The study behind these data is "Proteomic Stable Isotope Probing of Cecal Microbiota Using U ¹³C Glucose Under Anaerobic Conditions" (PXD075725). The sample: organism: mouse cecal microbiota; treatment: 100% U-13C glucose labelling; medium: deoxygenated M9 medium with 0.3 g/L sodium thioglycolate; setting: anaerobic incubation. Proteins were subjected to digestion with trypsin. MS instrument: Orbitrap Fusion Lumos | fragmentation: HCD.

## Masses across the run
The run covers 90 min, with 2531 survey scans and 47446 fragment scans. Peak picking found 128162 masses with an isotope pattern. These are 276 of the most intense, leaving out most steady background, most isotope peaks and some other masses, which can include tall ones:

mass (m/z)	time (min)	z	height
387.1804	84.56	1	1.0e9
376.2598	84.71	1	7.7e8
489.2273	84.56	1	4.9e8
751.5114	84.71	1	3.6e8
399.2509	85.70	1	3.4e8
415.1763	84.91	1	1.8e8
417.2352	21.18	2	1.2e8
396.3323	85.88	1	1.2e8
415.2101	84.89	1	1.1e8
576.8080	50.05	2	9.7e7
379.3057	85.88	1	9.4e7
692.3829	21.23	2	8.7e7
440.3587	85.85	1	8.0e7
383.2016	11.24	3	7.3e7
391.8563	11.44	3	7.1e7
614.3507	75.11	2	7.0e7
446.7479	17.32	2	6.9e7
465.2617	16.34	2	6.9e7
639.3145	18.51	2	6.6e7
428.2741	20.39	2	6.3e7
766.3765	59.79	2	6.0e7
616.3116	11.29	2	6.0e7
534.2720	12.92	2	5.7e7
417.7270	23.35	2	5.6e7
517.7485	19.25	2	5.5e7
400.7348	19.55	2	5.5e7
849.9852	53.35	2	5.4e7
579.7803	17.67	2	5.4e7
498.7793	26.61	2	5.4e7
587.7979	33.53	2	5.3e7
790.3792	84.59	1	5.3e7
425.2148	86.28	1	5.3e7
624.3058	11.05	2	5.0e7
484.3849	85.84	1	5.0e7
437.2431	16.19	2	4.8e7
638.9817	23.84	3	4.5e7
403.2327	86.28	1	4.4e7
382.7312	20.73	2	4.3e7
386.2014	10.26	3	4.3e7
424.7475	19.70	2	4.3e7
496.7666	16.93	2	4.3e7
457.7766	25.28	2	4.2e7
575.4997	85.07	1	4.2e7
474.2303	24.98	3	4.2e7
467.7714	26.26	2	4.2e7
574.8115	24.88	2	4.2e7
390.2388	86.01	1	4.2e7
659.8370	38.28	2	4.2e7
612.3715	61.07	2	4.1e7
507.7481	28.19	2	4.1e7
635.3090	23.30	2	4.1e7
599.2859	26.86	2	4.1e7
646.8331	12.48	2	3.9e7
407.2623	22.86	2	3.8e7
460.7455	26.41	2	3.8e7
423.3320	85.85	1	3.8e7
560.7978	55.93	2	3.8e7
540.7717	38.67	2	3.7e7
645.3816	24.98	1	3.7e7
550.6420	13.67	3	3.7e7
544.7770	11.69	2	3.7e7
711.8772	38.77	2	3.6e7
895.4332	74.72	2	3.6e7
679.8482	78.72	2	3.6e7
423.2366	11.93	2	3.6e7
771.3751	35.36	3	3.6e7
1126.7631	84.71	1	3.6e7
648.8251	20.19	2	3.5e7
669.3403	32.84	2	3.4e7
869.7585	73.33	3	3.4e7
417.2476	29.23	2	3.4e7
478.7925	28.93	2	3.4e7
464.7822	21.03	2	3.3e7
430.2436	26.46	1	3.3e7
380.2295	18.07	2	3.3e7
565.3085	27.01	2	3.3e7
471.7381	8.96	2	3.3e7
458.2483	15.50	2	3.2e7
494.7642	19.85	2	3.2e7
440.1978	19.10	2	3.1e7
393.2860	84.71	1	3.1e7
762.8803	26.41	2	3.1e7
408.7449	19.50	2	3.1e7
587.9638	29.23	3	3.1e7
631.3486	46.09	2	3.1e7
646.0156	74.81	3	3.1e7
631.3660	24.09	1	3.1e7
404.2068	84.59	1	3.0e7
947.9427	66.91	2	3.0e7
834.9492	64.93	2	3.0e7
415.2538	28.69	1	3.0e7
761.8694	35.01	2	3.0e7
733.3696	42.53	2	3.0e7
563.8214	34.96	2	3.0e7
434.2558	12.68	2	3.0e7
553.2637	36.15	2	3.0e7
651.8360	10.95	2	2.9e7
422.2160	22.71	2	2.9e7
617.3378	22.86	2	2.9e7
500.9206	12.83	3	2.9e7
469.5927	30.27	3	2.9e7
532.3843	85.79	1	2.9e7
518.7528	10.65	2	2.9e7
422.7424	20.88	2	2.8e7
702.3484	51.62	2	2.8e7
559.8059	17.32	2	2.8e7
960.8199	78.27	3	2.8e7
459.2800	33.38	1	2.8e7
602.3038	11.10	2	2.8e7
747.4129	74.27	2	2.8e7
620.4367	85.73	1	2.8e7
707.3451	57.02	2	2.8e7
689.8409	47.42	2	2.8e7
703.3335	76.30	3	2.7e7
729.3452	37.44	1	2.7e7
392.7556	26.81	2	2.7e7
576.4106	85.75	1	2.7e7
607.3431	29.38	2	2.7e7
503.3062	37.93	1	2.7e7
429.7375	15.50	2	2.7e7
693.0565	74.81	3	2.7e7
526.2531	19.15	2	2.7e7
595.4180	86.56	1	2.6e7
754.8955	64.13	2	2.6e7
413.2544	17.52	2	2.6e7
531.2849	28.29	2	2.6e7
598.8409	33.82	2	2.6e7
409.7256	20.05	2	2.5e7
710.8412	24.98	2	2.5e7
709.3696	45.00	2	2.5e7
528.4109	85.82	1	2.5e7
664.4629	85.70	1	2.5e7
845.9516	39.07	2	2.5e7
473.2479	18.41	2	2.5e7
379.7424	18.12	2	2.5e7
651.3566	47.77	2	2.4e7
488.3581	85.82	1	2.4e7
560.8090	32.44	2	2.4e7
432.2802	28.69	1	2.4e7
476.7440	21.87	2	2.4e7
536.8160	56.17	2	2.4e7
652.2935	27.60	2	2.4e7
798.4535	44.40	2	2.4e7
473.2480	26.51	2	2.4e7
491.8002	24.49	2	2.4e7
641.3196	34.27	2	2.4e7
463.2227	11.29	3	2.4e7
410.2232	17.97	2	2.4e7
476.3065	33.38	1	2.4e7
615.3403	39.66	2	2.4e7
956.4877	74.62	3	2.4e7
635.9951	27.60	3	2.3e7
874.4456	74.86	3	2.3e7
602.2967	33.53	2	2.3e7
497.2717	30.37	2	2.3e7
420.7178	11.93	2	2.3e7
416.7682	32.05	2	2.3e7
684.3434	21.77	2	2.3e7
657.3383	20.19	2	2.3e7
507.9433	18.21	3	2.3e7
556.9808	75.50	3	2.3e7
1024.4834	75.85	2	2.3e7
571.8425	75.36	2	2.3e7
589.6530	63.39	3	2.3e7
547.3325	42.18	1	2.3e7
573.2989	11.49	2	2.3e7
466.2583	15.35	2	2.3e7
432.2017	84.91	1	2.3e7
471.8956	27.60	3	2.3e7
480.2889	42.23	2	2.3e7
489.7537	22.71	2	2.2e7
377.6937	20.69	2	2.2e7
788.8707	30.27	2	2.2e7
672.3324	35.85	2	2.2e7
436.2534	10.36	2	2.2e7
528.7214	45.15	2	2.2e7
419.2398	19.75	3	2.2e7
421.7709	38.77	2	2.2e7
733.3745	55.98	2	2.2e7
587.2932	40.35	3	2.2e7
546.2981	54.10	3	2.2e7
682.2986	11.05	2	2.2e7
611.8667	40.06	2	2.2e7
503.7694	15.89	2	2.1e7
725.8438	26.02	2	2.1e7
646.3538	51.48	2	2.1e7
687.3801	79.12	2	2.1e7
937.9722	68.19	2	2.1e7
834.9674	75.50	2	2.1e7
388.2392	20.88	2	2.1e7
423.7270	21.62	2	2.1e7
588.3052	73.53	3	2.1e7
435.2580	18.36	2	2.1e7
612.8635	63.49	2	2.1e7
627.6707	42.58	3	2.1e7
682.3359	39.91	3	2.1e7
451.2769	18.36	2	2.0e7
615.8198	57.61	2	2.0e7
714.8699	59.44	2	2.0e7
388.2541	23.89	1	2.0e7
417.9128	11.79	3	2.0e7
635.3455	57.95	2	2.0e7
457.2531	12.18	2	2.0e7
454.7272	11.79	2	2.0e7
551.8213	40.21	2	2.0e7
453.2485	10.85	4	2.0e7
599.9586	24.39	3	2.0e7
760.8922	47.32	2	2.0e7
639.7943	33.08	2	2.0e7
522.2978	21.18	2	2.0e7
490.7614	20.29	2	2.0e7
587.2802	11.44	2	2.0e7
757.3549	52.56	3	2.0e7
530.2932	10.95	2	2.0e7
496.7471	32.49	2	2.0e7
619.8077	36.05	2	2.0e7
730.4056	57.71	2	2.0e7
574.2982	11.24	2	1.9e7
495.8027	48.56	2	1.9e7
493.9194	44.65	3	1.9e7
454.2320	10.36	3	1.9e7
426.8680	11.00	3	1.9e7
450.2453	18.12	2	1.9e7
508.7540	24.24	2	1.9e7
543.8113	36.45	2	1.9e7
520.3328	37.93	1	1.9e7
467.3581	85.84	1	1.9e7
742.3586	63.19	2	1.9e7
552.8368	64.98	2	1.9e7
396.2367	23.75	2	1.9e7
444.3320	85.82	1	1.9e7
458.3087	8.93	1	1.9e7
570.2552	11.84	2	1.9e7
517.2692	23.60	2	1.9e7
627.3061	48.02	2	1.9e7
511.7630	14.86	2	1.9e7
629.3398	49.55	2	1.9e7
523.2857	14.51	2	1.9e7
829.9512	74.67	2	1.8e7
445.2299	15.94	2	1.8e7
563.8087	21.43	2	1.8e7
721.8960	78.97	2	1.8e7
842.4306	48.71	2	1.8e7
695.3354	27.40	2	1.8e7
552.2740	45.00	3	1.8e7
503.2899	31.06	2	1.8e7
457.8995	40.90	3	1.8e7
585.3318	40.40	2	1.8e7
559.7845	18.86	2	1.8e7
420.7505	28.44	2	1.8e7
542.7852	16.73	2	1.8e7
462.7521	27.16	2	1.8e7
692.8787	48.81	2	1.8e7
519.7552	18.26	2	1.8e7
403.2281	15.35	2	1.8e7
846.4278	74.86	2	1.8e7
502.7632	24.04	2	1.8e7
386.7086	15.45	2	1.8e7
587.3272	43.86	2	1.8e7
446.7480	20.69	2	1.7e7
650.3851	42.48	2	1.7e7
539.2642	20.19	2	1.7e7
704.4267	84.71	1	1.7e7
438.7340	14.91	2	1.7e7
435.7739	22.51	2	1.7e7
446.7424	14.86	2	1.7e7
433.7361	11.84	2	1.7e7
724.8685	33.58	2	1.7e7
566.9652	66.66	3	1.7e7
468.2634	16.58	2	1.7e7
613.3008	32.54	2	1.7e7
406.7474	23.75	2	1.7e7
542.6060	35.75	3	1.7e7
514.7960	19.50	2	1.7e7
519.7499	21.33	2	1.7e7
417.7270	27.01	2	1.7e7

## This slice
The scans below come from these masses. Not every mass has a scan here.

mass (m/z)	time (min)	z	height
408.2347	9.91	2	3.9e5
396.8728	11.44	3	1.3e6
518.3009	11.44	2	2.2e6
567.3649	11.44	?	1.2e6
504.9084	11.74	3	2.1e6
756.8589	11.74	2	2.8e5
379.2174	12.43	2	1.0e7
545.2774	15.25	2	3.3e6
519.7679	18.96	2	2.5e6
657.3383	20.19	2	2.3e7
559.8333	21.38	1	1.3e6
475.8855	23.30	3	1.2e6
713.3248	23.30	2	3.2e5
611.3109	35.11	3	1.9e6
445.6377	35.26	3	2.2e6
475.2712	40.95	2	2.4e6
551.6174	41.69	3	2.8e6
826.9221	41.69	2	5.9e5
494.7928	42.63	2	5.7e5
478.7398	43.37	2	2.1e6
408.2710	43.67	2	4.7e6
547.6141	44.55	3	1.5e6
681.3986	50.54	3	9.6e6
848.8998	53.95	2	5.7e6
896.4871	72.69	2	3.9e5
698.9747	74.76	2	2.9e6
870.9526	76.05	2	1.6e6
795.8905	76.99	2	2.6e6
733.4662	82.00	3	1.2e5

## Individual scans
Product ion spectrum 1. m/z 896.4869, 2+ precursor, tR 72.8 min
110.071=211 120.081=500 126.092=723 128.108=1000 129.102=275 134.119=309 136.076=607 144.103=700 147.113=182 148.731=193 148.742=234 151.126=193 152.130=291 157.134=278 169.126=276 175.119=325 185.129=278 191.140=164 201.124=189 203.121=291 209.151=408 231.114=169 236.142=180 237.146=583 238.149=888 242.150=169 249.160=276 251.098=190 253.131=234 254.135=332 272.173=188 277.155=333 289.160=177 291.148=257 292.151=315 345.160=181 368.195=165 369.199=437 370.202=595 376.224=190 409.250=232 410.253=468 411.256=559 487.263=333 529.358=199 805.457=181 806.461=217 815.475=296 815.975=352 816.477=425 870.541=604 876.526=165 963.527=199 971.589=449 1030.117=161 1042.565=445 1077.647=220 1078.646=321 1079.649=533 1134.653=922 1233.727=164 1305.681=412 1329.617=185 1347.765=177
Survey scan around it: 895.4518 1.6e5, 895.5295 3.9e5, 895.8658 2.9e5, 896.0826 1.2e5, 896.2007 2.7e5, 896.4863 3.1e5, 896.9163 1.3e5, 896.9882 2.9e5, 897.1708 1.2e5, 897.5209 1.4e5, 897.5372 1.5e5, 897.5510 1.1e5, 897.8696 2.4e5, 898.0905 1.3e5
Best hit: LAMENVYTPTALILSR
ID confidence: 0.90
Fragment ions:
- 136.08: immonium Y
- 157.13: a2
- 175.12: y1
- 185.13: b2
- 870.54: y8
- 971.59: y9
- 1134.65: y10
- 1233.73: y11
- 1347.77: y12

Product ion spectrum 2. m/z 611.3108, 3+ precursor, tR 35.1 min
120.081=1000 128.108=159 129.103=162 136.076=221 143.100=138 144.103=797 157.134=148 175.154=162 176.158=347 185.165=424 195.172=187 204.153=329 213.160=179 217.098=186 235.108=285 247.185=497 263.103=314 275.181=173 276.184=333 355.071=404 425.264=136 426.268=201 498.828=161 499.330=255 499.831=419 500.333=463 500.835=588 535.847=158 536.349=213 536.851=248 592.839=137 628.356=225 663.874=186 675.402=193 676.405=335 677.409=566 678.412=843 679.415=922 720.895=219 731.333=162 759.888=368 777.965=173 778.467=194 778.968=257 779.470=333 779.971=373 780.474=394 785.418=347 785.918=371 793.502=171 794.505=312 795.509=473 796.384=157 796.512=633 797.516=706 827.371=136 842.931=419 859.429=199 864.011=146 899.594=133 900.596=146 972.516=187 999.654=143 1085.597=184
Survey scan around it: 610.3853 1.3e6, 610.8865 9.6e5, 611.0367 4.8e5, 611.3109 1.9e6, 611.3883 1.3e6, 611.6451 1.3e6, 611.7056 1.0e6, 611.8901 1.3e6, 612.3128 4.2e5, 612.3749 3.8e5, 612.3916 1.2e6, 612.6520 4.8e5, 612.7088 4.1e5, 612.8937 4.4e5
Best hit: FDENAAVIIKDDQTPR
ID confidence: 0.99
Fragment ions:
- 120.08: immonium F
- 235.11: a2
- 263.10: b2
- 592.84: y10++
- 628.36: y11++
- 663.87: y12++
- 720.90: y13++
- 731.33: y6
- 785.42: y14++
- 785.92: y14++ 13C
- 842.93: y15++
- 859.43: y7
- 972.52: y8
- 1085.60: y9

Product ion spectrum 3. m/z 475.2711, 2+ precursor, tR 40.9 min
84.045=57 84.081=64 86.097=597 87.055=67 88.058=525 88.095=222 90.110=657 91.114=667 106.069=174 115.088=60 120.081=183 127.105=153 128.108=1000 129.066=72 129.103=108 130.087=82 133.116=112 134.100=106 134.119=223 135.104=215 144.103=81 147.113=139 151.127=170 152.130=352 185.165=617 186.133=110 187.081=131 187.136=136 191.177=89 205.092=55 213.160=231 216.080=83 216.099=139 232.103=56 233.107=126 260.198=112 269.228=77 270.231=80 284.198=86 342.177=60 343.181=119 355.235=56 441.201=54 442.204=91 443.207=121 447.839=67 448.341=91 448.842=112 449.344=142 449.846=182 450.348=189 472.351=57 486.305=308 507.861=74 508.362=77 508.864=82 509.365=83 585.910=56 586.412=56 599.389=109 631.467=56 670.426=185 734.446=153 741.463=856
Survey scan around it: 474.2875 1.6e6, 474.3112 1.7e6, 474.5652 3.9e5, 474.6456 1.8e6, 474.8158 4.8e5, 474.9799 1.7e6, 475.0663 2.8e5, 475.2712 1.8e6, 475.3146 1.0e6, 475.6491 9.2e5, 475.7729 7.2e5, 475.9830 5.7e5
Best hit: TNFDVILK
ID confidence: 0.90
Fragment ions:
- 84.08: immonium K-NH3
- 86.10: immonium L/I
- 87.06: immonium N
- 120.08: immonium F
- 129.10: y1-H2O
- 130.09: y1-NH3
- 147.11: y1
- 216.10: b2
- 260.20: y2
- 472.35: y4
- 734.45: y6

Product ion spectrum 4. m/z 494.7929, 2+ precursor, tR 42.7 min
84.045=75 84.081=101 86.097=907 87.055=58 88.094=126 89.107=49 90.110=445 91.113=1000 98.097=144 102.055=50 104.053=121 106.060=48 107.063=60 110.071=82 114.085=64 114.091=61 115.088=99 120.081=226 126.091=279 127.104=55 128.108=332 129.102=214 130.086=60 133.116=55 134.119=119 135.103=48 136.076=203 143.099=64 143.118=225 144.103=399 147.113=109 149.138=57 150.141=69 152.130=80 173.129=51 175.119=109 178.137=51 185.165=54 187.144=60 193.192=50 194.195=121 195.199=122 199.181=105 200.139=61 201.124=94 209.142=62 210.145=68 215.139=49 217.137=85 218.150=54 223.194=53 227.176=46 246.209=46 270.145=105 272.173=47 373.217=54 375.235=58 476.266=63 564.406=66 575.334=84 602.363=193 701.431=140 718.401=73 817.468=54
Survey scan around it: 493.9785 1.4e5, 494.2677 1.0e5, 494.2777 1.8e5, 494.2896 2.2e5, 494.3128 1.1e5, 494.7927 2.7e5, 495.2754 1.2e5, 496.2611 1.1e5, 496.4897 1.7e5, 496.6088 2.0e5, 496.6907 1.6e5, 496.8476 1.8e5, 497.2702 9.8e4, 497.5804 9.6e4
Best hit: SSLVNLISR
ID confidence: 0.95
Fragment ions:
- 86.10: immonium L/I
- 87.06: immonium N
- 175.12: y1
- 270.15: b3-H2O
- 375.24: y3
- 602.36: y5
- 701.43: y6

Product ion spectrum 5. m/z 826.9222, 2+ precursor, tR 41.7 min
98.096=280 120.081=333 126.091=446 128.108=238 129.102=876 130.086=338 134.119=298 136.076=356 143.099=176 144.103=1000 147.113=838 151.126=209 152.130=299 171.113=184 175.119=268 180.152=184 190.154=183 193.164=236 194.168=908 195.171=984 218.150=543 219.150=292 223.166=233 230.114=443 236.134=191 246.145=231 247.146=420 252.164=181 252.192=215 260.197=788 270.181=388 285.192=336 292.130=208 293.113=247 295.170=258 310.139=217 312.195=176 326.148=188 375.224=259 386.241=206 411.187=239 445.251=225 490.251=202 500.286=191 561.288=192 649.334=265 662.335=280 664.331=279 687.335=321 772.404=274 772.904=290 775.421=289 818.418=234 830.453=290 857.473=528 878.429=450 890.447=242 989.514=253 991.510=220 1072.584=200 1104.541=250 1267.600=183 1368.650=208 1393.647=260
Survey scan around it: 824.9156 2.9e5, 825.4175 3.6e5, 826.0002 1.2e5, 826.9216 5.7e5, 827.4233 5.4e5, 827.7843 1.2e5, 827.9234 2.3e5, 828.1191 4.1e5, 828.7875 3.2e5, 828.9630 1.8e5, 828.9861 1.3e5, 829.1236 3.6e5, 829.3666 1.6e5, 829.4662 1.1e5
Best hit: KGVTYDVDLTADDLK
ID confidence: 0.99
Fragment ions:
- 129.10: y1-H2O
- 130.09: y1-NH3
- 136.08: immonium Y
- 147.11: y1
- 260.20: y2
- 285.19: b3
- 375.22: y3
- 386.24: b4
- 490.25: y4
- 561.29: y5
- 662.34: y6
- 664.33: b6
- 775.42: y7
- 878.43: b8
- 890.45: y8
- 989.51: y9
- 991.51: b9
- 1104.54: y10
- 1267.60: y11
- 1368.65: y12
- 1393.65: b13

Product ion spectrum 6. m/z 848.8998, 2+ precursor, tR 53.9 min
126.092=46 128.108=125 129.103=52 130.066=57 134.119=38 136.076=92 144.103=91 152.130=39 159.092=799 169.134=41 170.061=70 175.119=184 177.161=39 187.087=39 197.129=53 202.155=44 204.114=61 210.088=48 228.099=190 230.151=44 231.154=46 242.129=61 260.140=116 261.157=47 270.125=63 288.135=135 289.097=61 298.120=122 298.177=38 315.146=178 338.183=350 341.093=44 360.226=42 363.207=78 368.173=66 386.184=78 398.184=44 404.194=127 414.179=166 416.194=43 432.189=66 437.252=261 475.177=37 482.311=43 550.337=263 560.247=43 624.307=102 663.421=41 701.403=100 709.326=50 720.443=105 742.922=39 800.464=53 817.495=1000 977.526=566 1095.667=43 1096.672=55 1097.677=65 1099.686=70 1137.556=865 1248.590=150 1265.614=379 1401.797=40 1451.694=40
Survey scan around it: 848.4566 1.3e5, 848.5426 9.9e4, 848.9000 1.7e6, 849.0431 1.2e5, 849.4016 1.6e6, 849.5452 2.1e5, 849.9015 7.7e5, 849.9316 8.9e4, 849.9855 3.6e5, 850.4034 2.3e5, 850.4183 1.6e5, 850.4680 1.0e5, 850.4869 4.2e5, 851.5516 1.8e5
Best hit: GSTWQC(+57.02)C(+57.02)PGLLVYR
ID confidence: 0.99
Fragment ions:
- 136.08: immonium Y
- 159.09: immonium W
- 175.12: y1
- 228.10: b3-H2O
- 260.14: int TW-CO
- 270.13: int TW-H2O
- 288.14: int TW
- 289.10: int QC(+57.02)
- 315.15: int WQ
- 338.18: y2
- 398.18: int TWQ-H2O
- 404.19: a4
- 414.18: b4-H2O
- 416.19: int TWQ
- 432.19: b4
- 437.25: y3
- 475.18: int WQC(+57.02)
- 550.34: y4
- 560.25: b5
- 663.42: y5
- 720.44: y6
- 800.46: y7-NH3
- 817.50: y7
- 977.53: y8
- 1137.56: y9
- 1248.59: y10-NH3
- 1265.61: y10
- 1451.69: y11

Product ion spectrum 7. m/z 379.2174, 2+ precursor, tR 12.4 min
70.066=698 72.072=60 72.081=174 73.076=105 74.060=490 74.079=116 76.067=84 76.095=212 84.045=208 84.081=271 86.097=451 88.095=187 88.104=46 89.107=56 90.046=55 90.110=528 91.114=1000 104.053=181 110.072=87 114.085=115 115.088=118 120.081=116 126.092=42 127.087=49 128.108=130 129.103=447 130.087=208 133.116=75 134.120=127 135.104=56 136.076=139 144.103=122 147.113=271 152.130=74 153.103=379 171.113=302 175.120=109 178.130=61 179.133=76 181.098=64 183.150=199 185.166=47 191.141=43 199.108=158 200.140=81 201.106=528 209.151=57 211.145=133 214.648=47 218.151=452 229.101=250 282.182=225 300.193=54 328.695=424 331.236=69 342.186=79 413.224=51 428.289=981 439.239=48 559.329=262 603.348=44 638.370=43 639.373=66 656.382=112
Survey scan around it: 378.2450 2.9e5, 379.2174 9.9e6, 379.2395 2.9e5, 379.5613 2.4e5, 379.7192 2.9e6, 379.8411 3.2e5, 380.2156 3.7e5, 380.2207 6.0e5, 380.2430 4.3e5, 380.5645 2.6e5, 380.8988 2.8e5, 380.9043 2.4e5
Best hit: TPMPIAK
ID confidence: 0.99
Fragment ions:
- 70.07: immonium P
- 74.06: a1
- 84.08: immonium K-NH3
- 86.10: immonium L/I
- 104.05: immonium M
- 129.10: y1-H2O
- 130.09: y1-NH3
- 147.11: y1
- 171.11: a2
- 181.10: b2-H2O
- 183.15: int PI-CO
- 199.11: b2
- 200.14: y2-H2O
- 201.11: int PM-CO
- 211.15: int PI
- 214.65: y4++
- 218.15: y2
- 229.10: int PM
- 282.18: int PIA
- 328.70: y6++
- 331.24: y3
- 342.19: int MPI
- 413.22: int MPIA
- 428.29: y4
- 439.24: int PMPI
- 559.33: y5
- 656.38: y6

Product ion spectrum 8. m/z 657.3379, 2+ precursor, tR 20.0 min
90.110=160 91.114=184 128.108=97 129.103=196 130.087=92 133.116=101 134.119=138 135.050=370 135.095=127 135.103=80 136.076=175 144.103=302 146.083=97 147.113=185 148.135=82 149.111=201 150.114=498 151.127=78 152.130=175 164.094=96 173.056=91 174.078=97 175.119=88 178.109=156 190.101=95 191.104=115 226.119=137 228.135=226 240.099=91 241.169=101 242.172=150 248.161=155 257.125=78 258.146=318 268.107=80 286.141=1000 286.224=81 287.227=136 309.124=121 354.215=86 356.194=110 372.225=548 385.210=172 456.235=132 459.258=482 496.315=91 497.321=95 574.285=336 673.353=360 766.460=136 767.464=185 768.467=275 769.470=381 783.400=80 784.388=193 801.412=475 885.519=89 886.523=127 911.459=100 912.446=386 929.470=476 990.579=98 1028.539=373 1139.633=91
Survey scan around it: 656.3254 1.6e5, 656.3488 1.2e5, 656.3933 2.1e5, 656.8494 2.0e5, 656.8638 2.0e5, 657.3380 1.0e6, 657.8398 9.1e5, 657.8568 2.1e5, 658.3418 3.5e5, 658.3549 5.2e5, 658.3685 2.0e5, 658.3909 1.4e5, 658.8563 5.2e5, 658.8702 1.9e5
Best hit: DGIVQQVDSPQK
ID confidence: 0.99
Fragment ions:
- 129.10: y1-H2O
- 130.09: y1-NH3
- 147.11: y1
- 173.06: b2
- 226.12: int PQ
- 228.14: int VQ
- 257.13: int QQ
- 258.15: a3
- 286.14: b3
- 354.22: y3-H2O
- 356.19: int VQQ
- 372.23: y3
- 385.21: b4
- 456.24: y8-H2O++
- 459.26: y4
- 574.29: y5
- 673.35: y6
- 783.40: y7-H2O
- 784.39: y7-NH3
- 801.41: y7
- 911.46: y8-H2O
- 912.45: y8-NH3
- 929.47: y8
- 1028.54: y9

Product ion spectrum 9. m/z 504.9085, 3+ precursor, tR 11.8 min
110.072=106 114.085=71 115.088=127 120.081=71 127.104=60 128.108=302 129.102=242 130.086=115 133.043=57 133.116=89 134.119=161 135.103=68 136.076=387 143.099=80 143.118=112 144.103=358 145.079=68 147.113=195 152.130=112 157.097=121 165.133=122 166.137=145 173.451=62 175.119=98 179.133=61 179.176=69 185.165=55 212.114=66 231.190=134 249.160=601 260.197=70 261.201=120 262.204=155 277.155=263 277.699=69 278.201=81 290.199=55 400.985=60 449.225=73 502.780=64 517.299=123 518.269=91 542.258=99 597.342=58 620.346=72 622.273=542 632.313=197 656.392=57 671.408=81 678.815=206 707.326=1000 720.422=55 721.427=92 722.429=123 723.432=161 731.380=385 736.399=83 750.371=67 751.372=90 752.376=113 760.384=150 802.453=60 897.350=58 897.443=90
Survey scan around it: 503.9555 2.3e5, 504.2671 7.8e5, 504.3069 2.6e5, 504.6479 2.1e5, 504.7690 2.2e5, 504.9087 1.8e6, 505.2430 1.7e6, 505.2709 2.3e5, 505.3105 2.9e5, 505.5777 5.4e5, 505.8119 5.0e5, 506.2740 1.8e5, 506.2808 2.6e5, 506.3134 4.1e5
Best hit: VGIC(+57.02)GEHGGEPSSVK
ID confidence: 0.99
Fragment ions:
- 110.07: immonium H
- 129.10: a2
- 130.09: y1-NH3
- 133.04: immonium C(cam)
- 147.11: y1
- 157.10: b2
- 449.23: y9++
- 517.30: y5
- 542.26: y11++
- 622.27: y12++
- 678.82: y13++
- 707.33: y14++
- 760.38: y8
- 897.44: y9

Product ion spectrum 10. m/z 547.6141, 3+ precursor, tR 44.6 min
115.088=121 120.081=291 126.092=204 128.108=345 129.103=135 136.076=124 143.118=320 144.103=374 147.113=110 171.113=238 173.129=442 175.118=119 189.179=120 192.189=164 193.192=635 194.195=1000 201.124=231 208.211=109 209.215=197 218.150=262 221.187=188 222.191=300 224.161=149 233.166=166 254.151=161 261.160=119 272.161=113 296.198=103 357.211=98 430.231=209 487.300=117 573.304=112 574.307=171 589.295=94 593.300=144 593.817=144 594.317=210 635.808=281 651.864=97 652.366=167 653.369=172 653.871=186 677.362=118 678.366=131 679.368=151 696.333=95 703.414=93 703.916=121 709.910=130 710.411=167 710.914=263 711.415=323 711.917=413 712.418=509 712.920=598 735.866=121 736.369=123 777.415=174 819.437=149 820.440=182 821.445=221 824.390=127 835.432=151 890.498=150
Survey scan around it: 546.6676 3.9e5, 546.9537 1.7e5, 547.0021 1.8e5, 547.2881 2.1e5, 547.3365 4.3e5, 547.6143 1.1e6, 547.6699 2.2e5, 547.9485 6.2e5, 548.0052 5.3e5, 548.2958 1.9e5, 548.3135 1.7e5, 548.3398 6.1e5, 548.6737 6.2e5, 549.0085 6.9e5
Best hit: VATVADFLQEHPDAK
ID confidence: 0.99
Fragment ions:
- 120.08: immonium F
- 129.10: y1-H2O
- 143.12: a2
- 147.11: y1
- 171.11: b2
- 201.12: y2-NH3
- 218.15: y2
- 254.15: b3-H2O
- 272.16: b3
- 430.23: y4
- 635.81: y11++
- 696.33: y6
- 735.87: y13++
- 736.37: y13++ 13C
- 824.39: y7

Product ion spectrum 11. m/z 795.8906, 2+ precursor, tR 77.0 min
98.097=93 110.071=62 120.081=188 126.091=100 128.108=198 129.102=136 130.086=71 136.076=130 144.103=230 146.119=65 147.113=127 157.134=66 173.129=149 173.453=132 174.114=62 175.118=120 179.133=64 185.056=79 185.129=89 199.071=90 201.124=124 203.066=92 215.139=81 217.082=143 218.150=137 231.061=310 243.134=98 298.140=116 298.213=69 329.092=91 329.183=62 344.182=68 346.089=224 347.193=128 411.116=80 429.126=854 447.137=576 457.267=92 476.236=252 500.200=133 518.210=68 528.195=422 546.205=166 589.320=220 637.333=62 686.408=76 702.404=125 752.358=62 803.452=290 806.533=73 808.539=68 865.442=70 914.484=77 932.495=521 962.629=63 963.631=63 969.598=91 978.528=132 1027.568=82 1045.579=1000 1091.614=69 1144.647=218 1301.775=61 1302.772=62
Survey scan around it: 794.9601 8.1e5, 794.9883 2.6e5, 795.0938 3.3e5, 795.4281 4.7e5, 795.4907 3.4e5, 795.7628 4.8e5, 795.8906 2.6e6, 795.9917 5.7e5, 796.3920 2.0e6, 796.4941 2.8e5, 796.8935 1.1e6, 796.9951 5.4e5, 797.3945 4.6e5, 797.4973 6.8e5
Best hit: no reliable match

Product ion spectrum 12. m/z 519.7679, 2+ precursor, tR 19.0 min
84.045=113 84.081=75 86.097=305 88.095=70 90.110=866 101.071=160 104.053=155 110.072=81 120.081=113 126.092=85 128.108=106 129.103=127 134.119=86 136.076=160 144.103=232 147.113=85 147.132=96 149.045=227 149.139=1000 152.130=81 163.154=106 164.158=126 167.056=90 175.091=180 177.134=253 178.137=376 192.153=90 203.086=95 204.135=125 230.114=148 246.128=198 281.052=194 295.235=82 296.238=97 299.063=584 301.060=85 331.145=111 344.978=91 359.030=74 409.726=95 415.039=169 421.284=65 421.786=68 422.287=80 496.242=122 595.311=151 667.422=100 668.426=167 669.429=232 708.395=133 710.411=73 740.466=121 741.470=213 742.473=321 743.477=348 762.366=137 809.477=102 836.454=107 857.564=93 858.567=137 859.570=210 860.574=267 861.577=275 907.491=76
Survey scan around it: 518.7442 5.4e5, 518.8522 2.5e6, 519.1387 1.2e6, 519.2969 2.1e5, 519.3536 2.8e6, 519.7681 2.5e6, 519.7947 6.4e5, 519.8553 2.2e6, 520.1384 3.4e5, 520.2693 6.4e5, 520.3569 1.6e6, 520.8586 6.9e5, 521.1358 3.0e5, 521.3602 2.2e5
Best hit: MAQIVYEGK
ID confidence: 0.99
Fragment ions:
- 84.05: immonium E-H2O
- 84.08: immonium K-NH3
- 86.10: immonium L/I
- 101.07: immonium Q
- 104.05: immonium M
- 129.10: y1-H2O
- 136.08: immonium Y
- 147.11: y1
- 175.09: a2
- 203.09: b2
- 204.14: y2
- 331.15: b3
- 409.73: y7-H2O++
- 496.24: y4
- 595.31: y5
- 708.40: y6
- 836.45: y7
- 907.49: y8

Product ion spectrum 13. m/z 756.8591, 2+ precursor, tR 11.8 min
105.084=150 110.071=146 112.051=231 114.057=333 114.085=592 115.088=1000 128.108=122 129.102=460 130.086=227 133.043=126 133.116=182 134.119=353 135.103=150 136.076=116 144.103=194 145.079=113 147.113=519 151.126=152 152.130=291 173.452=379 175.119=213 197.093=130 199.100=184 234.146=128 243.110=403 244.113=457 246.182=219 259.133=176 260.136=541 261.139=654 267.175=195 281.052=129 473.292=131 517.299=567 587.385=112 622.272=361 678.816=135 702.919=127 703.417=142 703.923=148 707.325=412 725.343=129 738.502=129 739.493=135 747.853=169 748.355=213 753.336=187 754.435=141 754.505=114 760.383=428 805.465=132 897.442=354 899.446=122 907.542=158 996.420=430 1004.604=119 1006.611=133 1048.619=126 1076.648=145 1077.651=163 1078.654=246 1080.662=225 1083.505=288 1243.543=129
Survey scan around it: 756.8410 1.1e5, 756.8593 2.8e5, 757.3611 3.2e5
Same neutral mass as scan 9, at another charge and at about the same time. Recurring here: scan 9's y1, y5, y8, y9, y12++, y13++ and y14++.
Best hit: VGIC(+57.02)GEHGGEPSSVK
ID confidence: 0.99
Fragment ions:
- 110.07: immonium H
- 129.10: a2
- 130.09: y1-NH3
- 133.04: immonium C(cam)
- 147.11: y1
- 246.18: y2
- 517.30: y5
- 622.27: y12++
- 678.82: y13++
- 707.33: y14++
- 725.34: a7
- 747.85: parent-H2O++
- 748.36: parent-H2O++ 13C
- 753.34: b7
- 760.38: y8
- 897.44: y9
- 996.42: b10
- 1083.51: y11
- 1243.54: y12

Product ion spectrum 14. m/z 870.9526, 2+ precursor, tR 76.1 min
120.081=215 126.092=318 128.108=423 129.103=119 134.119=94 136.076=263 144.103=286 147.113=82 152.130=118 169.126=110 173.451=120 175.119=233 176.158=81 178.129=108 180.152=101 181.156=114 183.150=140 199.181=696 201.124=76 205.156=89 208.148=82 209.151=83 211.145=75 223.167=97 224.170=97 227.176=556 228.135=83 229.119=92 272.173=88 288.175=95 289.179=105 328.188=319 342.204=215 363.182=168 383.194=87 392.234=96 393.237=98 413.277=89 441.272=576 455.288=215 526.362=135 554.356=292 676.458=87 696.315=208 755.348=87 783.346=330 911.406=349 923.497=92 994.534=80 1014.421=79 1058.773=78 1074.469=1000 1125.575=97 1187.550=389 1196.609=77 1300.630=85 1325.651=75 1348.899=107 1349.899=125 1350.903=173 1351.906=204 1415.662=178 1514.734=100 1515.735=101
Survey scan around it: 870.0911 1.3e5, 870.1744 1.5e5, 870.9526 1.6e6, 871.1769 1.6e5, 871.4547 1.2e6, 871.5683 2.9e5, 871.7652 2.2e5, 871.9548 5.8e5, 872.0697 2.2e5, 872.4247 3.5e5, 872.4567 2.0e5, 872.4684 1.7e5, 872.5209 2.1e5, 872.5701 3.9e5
Best hit: LIVDLIYQSGFEGMR
ID confidence: 0.99
Fragment ions:
- 120.08: immonium F
- 136.08: immonium Y
- 175.12: y1
- 199.18: a2
- 201.12: int DL-CO
- 227.18: b2
- 229.12: int DL
- 328.19: int IVD
- 342.20: int DLI
- 363.18: y3
- 413.28: a4
- 441.27: b4
- 526.36: a5
- 554.36: b5
- 696.32: y6
- 783.35: y7
- 911.41: y8
- 1074.47: y9
- 1187.55: y10
- 1300.63: y11
- 1415.66: y12
- 1514.73: y13
- 1515.74: y13 13C

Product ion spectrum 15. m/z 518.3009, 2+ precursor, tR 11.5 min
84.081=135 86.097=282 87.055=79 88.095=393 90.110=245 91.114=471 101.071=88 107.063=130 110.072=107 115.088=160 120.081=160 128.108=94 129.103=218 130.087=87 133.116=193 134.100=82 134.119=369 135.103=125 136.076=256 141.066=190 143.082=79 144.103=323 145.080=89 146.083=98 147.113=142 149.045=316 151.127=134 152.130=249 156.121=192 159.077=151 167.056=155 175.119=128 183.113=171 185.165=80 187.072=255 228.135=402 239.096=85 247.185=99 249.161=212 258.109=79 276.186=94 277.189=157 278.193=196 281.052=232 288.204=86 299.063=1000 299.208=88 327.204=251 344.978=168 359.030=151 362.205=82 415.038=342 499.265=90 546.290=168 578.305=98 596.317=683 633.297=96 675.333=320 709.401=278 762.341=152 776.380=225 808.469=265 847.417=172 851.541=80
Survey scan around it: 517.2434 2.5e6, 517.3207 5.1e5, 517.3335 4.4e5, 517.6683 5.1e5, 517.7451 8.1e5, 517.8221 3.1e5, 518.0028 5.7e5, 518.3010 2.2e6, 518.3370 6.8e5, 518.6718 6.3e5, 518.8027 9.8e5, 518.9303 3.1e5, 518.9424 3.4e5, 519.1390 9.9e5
Best hit: GAVVLPHGTGK
ID confidence: 0.99
Fragment ions:
- 84.08: immonium K-NH3
- 86.10: immonium L/I
- 101.07: a2
- 110.07: immonium H
- 129.10: y1-H2O
- 130.09: y1-NH3
- 147.11: y1
- 228.14: b3
- 299.21: a4
- 327.20: b4
- 362.21: y4
- 499.27: y5
- 578.31: y6-H2O
- 596.32: y6
- 709.40: y7
- 808.47: y8

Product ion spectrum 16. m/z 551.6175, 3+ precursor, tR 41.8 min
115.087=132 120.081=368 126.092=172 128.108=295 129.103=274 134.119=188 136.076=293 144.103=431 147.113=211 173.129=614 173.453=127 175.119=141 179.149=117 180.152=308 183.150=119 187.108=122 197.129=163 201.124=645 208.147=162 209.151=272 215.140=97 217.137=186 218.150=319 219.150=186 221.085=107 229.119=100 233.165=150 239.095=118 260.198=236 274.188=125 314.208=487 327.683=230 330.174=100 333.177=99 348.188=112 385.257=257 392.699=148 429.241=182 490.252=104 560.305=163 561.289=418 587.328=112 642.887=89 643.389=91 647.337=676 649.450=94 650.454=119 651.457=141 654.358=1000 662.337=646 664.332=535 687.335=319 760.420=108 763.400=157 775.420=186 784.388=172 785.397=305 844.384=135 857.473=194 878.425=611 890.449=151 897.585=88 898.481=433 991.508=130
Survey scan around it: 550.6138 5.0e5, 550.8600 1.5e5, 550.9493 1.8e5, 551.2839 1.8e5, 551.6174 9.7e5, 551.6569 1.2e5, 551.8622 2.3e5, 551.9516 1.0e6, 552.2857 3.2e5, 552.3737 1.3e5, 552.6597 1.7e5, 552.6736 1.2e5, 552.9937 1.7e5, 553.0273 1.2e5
The same neutral mass as scan 5, at another charge and at about the same time. Shared peaks include scan 5's b9, y1, y2, y4, y5, y6, y7 and y8.
Best hit: KGVTYDVDLTADDLK
ID confidence: 0.99
Fragment ions:
- 129.10: y1-H2O
- 136.08: immonium Y
- 147.11: y1
- 260.20: y2
- 490.25: y4
- 561.29: y5
- 662.34: y6
- 664.33: b6
- 763.40: b7
- 775.42: y7
- 878.43: b8
- 890.45: y8
- 991.51: b9

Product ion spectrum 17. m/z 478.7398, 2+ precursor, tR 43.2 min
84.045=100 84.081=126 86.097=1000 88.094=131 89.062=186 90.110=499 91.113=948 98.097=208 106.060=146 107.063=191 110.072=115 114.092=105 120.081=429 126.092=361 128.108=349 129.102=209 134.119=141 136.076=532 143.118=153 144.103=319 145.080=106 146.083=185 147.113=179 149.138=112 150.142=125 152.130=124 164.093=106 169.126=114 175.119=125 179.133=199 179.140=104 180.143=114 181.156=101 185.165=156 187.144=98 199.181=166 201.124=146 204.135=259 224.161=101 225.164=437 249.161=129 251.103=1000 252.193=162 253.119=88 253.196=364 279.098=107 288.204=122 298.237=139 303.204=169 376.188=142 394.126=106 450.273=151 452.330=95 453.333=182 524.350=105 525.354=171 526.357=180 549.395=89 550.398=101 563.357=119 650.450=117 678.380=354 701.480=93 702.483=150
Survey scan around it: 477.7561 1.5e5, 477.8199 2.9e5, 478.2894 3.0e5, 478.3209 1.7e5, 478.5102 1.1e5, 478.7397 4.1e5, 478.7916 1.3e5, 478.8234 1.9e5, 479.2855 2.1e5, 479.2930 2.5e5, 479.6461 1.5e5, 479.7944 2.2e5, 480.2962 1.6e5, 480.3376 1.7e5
Best hit: DYDIFVGK
ID confidence: 0.99
Fragment ions:
- 84.08: immonium K-NH3
- 86.10: immonium L/I
- 120.08: immonium F
- 129.10: y1-H2O
- 136.08: immonium Y
- 147.11: y1
- 204.14: y2
- 251.10: a2
- 279.10: b2
- 303.20: y3
- 376.19: int DIF
- 394.13: b3
- 450.27: y4
- 563.36: y5
- 678.38: y6

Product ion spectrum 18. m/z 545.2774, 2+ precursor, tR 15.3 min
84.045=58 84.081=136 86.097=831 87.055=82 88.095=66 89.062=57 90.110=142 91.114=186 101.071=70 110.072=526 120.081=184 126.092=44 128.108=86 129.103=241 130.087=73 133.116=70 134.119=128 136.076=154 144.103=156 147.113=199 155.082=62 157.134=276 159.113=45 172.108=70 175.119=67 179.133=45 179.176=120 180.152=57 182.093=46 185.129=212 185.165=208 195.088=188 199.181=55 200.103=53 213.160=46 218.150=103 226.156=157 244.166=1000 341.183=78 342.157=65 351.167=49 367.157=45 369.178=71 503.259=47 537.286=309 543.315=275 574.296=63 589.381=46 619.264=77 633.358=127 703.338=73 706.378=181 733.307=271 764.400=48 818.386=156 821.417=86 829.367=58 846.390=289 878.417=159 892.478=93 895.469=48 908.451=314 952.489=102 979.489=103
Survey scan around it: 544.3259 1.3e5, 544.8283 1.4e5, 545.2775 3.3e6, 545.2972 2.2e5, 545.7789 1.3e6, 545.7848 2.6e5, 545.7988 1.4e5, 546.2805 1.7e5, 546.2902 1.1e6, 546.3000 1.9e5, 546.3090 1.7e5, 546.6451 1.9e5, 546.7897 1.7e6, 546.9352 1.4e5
Best hit: HGFYNNIPK
ID confidence: 0.99
Fragment ions:
- 84.08: immonium K-NH3
- 86.10: immonium L/I
- 87.06: immonium N
- 110.07: immonium H
- 120.08: immonium F
- 129.10: y1-H2O
- 130.09: y1-NH3
- 136.08: immonium Y
- 147.11: y1
- 195.09: b2
- 226.16: y2-H2O
- 244.17: y2
- 342.16: b3
- 367.16: b6++
- 619.26: b5
- 733.31: b6
- 829.37: b7-NH3
- 846.39: b7
- 895.47: y7
- 952.49: y8

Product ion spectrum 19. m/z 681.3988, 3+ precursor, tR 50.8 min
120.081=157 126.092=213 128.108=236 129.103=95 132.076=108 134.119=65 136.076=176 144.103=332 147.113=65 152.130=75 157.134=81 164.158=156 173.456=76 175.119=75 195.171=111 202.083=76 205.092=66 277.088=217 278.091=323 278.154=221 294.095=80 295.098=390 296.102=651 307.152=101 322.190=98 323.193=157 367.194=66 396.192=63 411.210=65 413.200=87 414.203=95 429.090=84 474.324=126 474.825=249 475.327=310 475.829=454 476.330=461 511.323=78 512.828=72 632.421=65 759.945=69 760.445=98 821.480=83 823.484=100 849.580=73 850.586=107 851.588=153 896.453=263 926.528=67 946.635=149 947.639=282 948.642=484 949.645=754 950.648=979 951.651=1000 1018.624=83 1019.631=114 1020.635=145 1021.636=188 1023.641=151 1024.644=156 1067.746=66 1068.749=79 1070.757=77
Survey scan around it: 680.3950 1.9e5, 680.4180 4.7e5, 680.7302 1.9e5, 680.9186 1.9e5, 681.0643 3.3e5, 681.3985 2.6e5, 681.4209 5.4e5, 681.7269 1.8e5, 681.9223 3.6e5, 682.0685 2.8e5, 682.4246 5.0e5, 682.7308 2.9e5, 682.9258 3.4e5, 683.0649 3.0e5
Best hit: no confident match

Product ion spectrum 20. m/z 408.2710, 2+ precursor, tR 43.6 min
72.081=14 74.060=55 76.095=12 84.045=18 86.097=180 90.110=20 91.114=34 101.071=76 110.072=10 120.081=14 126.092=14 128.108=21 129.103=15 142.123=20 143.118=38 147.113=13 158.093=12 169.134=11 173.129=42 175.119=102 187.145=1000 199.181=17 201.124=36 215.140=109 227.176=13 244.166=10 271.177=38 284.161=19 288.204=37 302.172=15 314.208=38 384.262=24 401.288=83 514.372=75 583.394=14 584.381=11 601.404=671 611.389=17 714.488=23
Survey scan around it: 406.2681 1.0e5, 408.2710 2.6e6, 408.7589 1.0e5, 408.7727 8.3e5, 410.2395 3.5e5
Best hit: TLSLLLR
ID confidence: 0.98
Fragment ions:
- 74.06: a1
- 86.10: immonium L/I
- 158.09: y1-NH3
- 173.13: int LS-CO
- 175.12: y1
- 187.15: a2
- 199.18: int LL-CO
- 201.12: int LS
- 215.14: b2
- 227.18: int LL
- 271.18: y2-NH3
- 284.16: b3-H2O
- 288.20: y2
- 302.17: b3
- 314.21: int LSL
- 384.26: y3-NH3
- 401.29: y3
- 514.37: y4
- 583.39: y5-H2O
- 584.38: y5-NH3
- 601.40: y5
- 714.49: y6

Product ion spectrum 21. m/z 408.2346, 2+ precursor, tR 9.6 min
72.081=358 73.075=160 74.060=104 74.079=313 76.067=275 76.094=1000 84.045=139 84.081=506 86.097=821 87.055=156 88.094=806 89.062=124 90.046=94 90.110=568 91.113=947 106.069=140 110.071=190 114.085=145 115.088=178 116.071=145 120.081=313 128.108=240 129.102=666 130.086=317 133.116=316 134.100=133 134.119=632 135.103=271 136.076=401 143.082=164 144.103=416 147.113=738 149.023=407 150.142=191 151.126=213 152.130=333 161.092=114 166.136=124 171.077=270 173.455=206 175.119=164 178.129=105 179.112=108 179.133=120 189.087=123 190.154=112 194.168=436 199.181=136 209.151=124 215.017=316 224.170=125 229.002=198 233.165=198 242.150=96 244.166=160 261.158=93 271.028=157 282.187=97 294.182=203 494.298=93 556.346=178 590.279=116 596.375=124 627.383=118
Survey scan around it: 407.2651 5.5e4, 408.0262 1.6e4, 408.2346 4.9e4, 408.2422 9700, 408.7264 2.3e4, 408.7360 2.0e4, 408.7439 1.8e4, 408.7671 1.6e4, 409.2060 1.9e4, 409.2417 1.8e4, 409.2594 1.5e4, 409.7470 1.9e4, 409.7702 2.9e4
Best hit: STAPALQK
ID confidence: 0.30
Lower-ranked matches: none of these [0.70]
Fragment ions:
- 74.06: immonium T
- 84.05: immonium Q-NH3
- 84.08: immonium K-NH3
- 86.10: immonium L/I
- 129.10: y1-H2O
- 130.09: y1-NH3
- 147.11: y1
- 161.09: a2
- 171.08: b2-H2O
- 189.09: b2
- 556.35: y5
- 627.38: y6

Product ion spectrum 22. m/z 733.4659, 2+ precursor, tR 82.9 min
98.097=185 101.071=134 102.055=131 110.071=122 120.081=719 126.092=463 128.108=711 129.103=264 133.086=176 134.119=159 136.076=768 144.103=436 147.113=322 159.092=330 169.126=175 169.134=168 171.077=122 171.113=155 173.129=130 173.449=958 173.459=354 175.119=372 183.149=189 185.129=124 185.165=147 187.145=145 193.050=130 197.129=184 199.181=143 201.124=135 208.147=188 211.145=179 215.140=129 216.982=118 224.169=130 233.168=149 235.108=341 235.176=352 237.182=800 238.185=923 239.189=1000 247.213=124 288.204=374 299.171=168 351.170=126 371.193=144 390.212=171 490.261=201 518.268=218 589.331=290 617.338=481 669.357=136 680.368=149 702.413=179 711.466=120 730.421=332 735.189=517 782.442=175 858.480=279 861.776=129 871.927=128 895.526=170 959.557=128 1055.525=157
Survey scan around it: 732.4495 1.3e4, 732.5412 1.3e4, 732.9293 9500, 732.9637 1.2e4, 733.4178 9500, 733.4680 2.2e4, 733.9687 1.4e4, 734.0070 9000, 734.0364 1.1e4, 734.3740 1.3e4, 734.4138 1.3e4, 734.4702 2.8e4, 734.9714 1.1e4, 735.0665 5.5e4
Best hit: no reliable match

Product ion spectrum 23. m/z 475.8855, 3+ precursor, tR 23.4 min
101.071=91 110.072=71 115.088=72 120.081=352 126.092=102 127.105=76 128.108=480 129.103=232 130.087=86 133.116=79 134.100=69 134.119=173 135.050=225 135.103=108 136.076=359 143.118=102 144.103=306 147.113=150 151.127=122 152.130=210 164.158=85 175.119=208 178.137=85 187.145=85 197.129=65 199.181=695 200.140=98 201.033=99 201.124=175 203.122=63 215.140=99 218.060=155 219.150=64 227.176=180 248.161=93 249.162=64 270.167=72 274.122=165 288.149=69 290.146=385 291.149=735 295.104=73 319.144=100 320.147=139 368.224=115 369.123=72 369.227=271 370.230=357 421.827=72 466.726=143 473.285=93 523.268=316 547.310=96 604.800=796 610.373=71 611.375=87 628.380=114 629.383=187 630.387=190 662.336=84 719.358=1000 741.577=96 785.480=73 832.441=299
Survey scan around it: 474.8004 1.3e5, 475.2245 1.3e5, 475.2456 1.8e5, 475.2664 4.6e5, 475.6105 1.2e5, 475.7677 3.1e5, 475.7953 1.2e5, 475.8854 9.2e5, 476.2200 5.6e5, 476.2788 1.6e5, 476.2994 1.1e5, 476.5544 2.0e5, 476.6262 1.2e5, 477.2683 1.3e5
Best hit: GC(+57.02)YLELDREDR
ID confidence: 0.90
Fragment ions:
- 136.08: immonium Y
- 175.12: y1
- 218.06: b2
- 288.15: y4++
- 290.15: y2
- 466.73: y7++
- 523.27: y8++
- 604.80: y9++

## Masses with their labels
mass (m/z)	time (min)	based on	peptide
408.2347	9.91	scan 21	STAPALQK (only a guess)
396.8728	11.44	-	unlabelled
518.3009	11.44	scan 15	GAVVLPHGTGK
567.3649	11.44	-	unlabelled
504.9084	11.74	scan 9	VGIC(+57.02)GEHGGEPSSVK
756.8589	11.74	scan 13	VGIC(+57.02)GEHGGEPSSVK
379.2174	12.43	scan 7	TPMPIAK
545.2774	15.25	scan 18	HGFYNNIPK
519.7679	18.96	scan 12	MAQIVYEGK
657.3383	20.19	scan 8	DGIVQQVDSPQK
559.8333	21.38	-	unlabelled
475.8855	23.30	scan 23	GC(+57.02)YLELDREDR
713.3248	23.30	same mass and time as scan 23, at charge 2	GC(+57.02)YLELDREDR
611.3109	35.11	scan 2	FDENAAVIIKDDQTPR
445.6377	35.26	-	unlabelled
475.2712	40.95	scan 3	TNFDVILK
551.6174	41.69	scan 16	KGVTYDVDLTADDLK
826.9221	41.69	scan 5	KGVTYDVDLTADDLK
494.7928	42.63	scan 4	SSLVNLISR
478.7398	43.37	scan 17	DYDIFVGK
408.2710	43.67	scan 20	TLSLLLR
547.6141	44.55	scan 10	VATVADFLQEHPDAK
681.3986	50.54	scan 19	unlabelled
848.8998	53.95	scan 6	GSTWQC(+57.02)C(+57.02)PGLLVYR
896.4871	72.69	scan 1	LAMENVYTPTALILSR
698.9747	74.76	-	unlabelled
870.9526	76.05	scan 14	LIVDLIYQSGFEGMR
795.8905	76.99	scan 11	unlabelled
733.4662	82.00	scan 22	unlabelled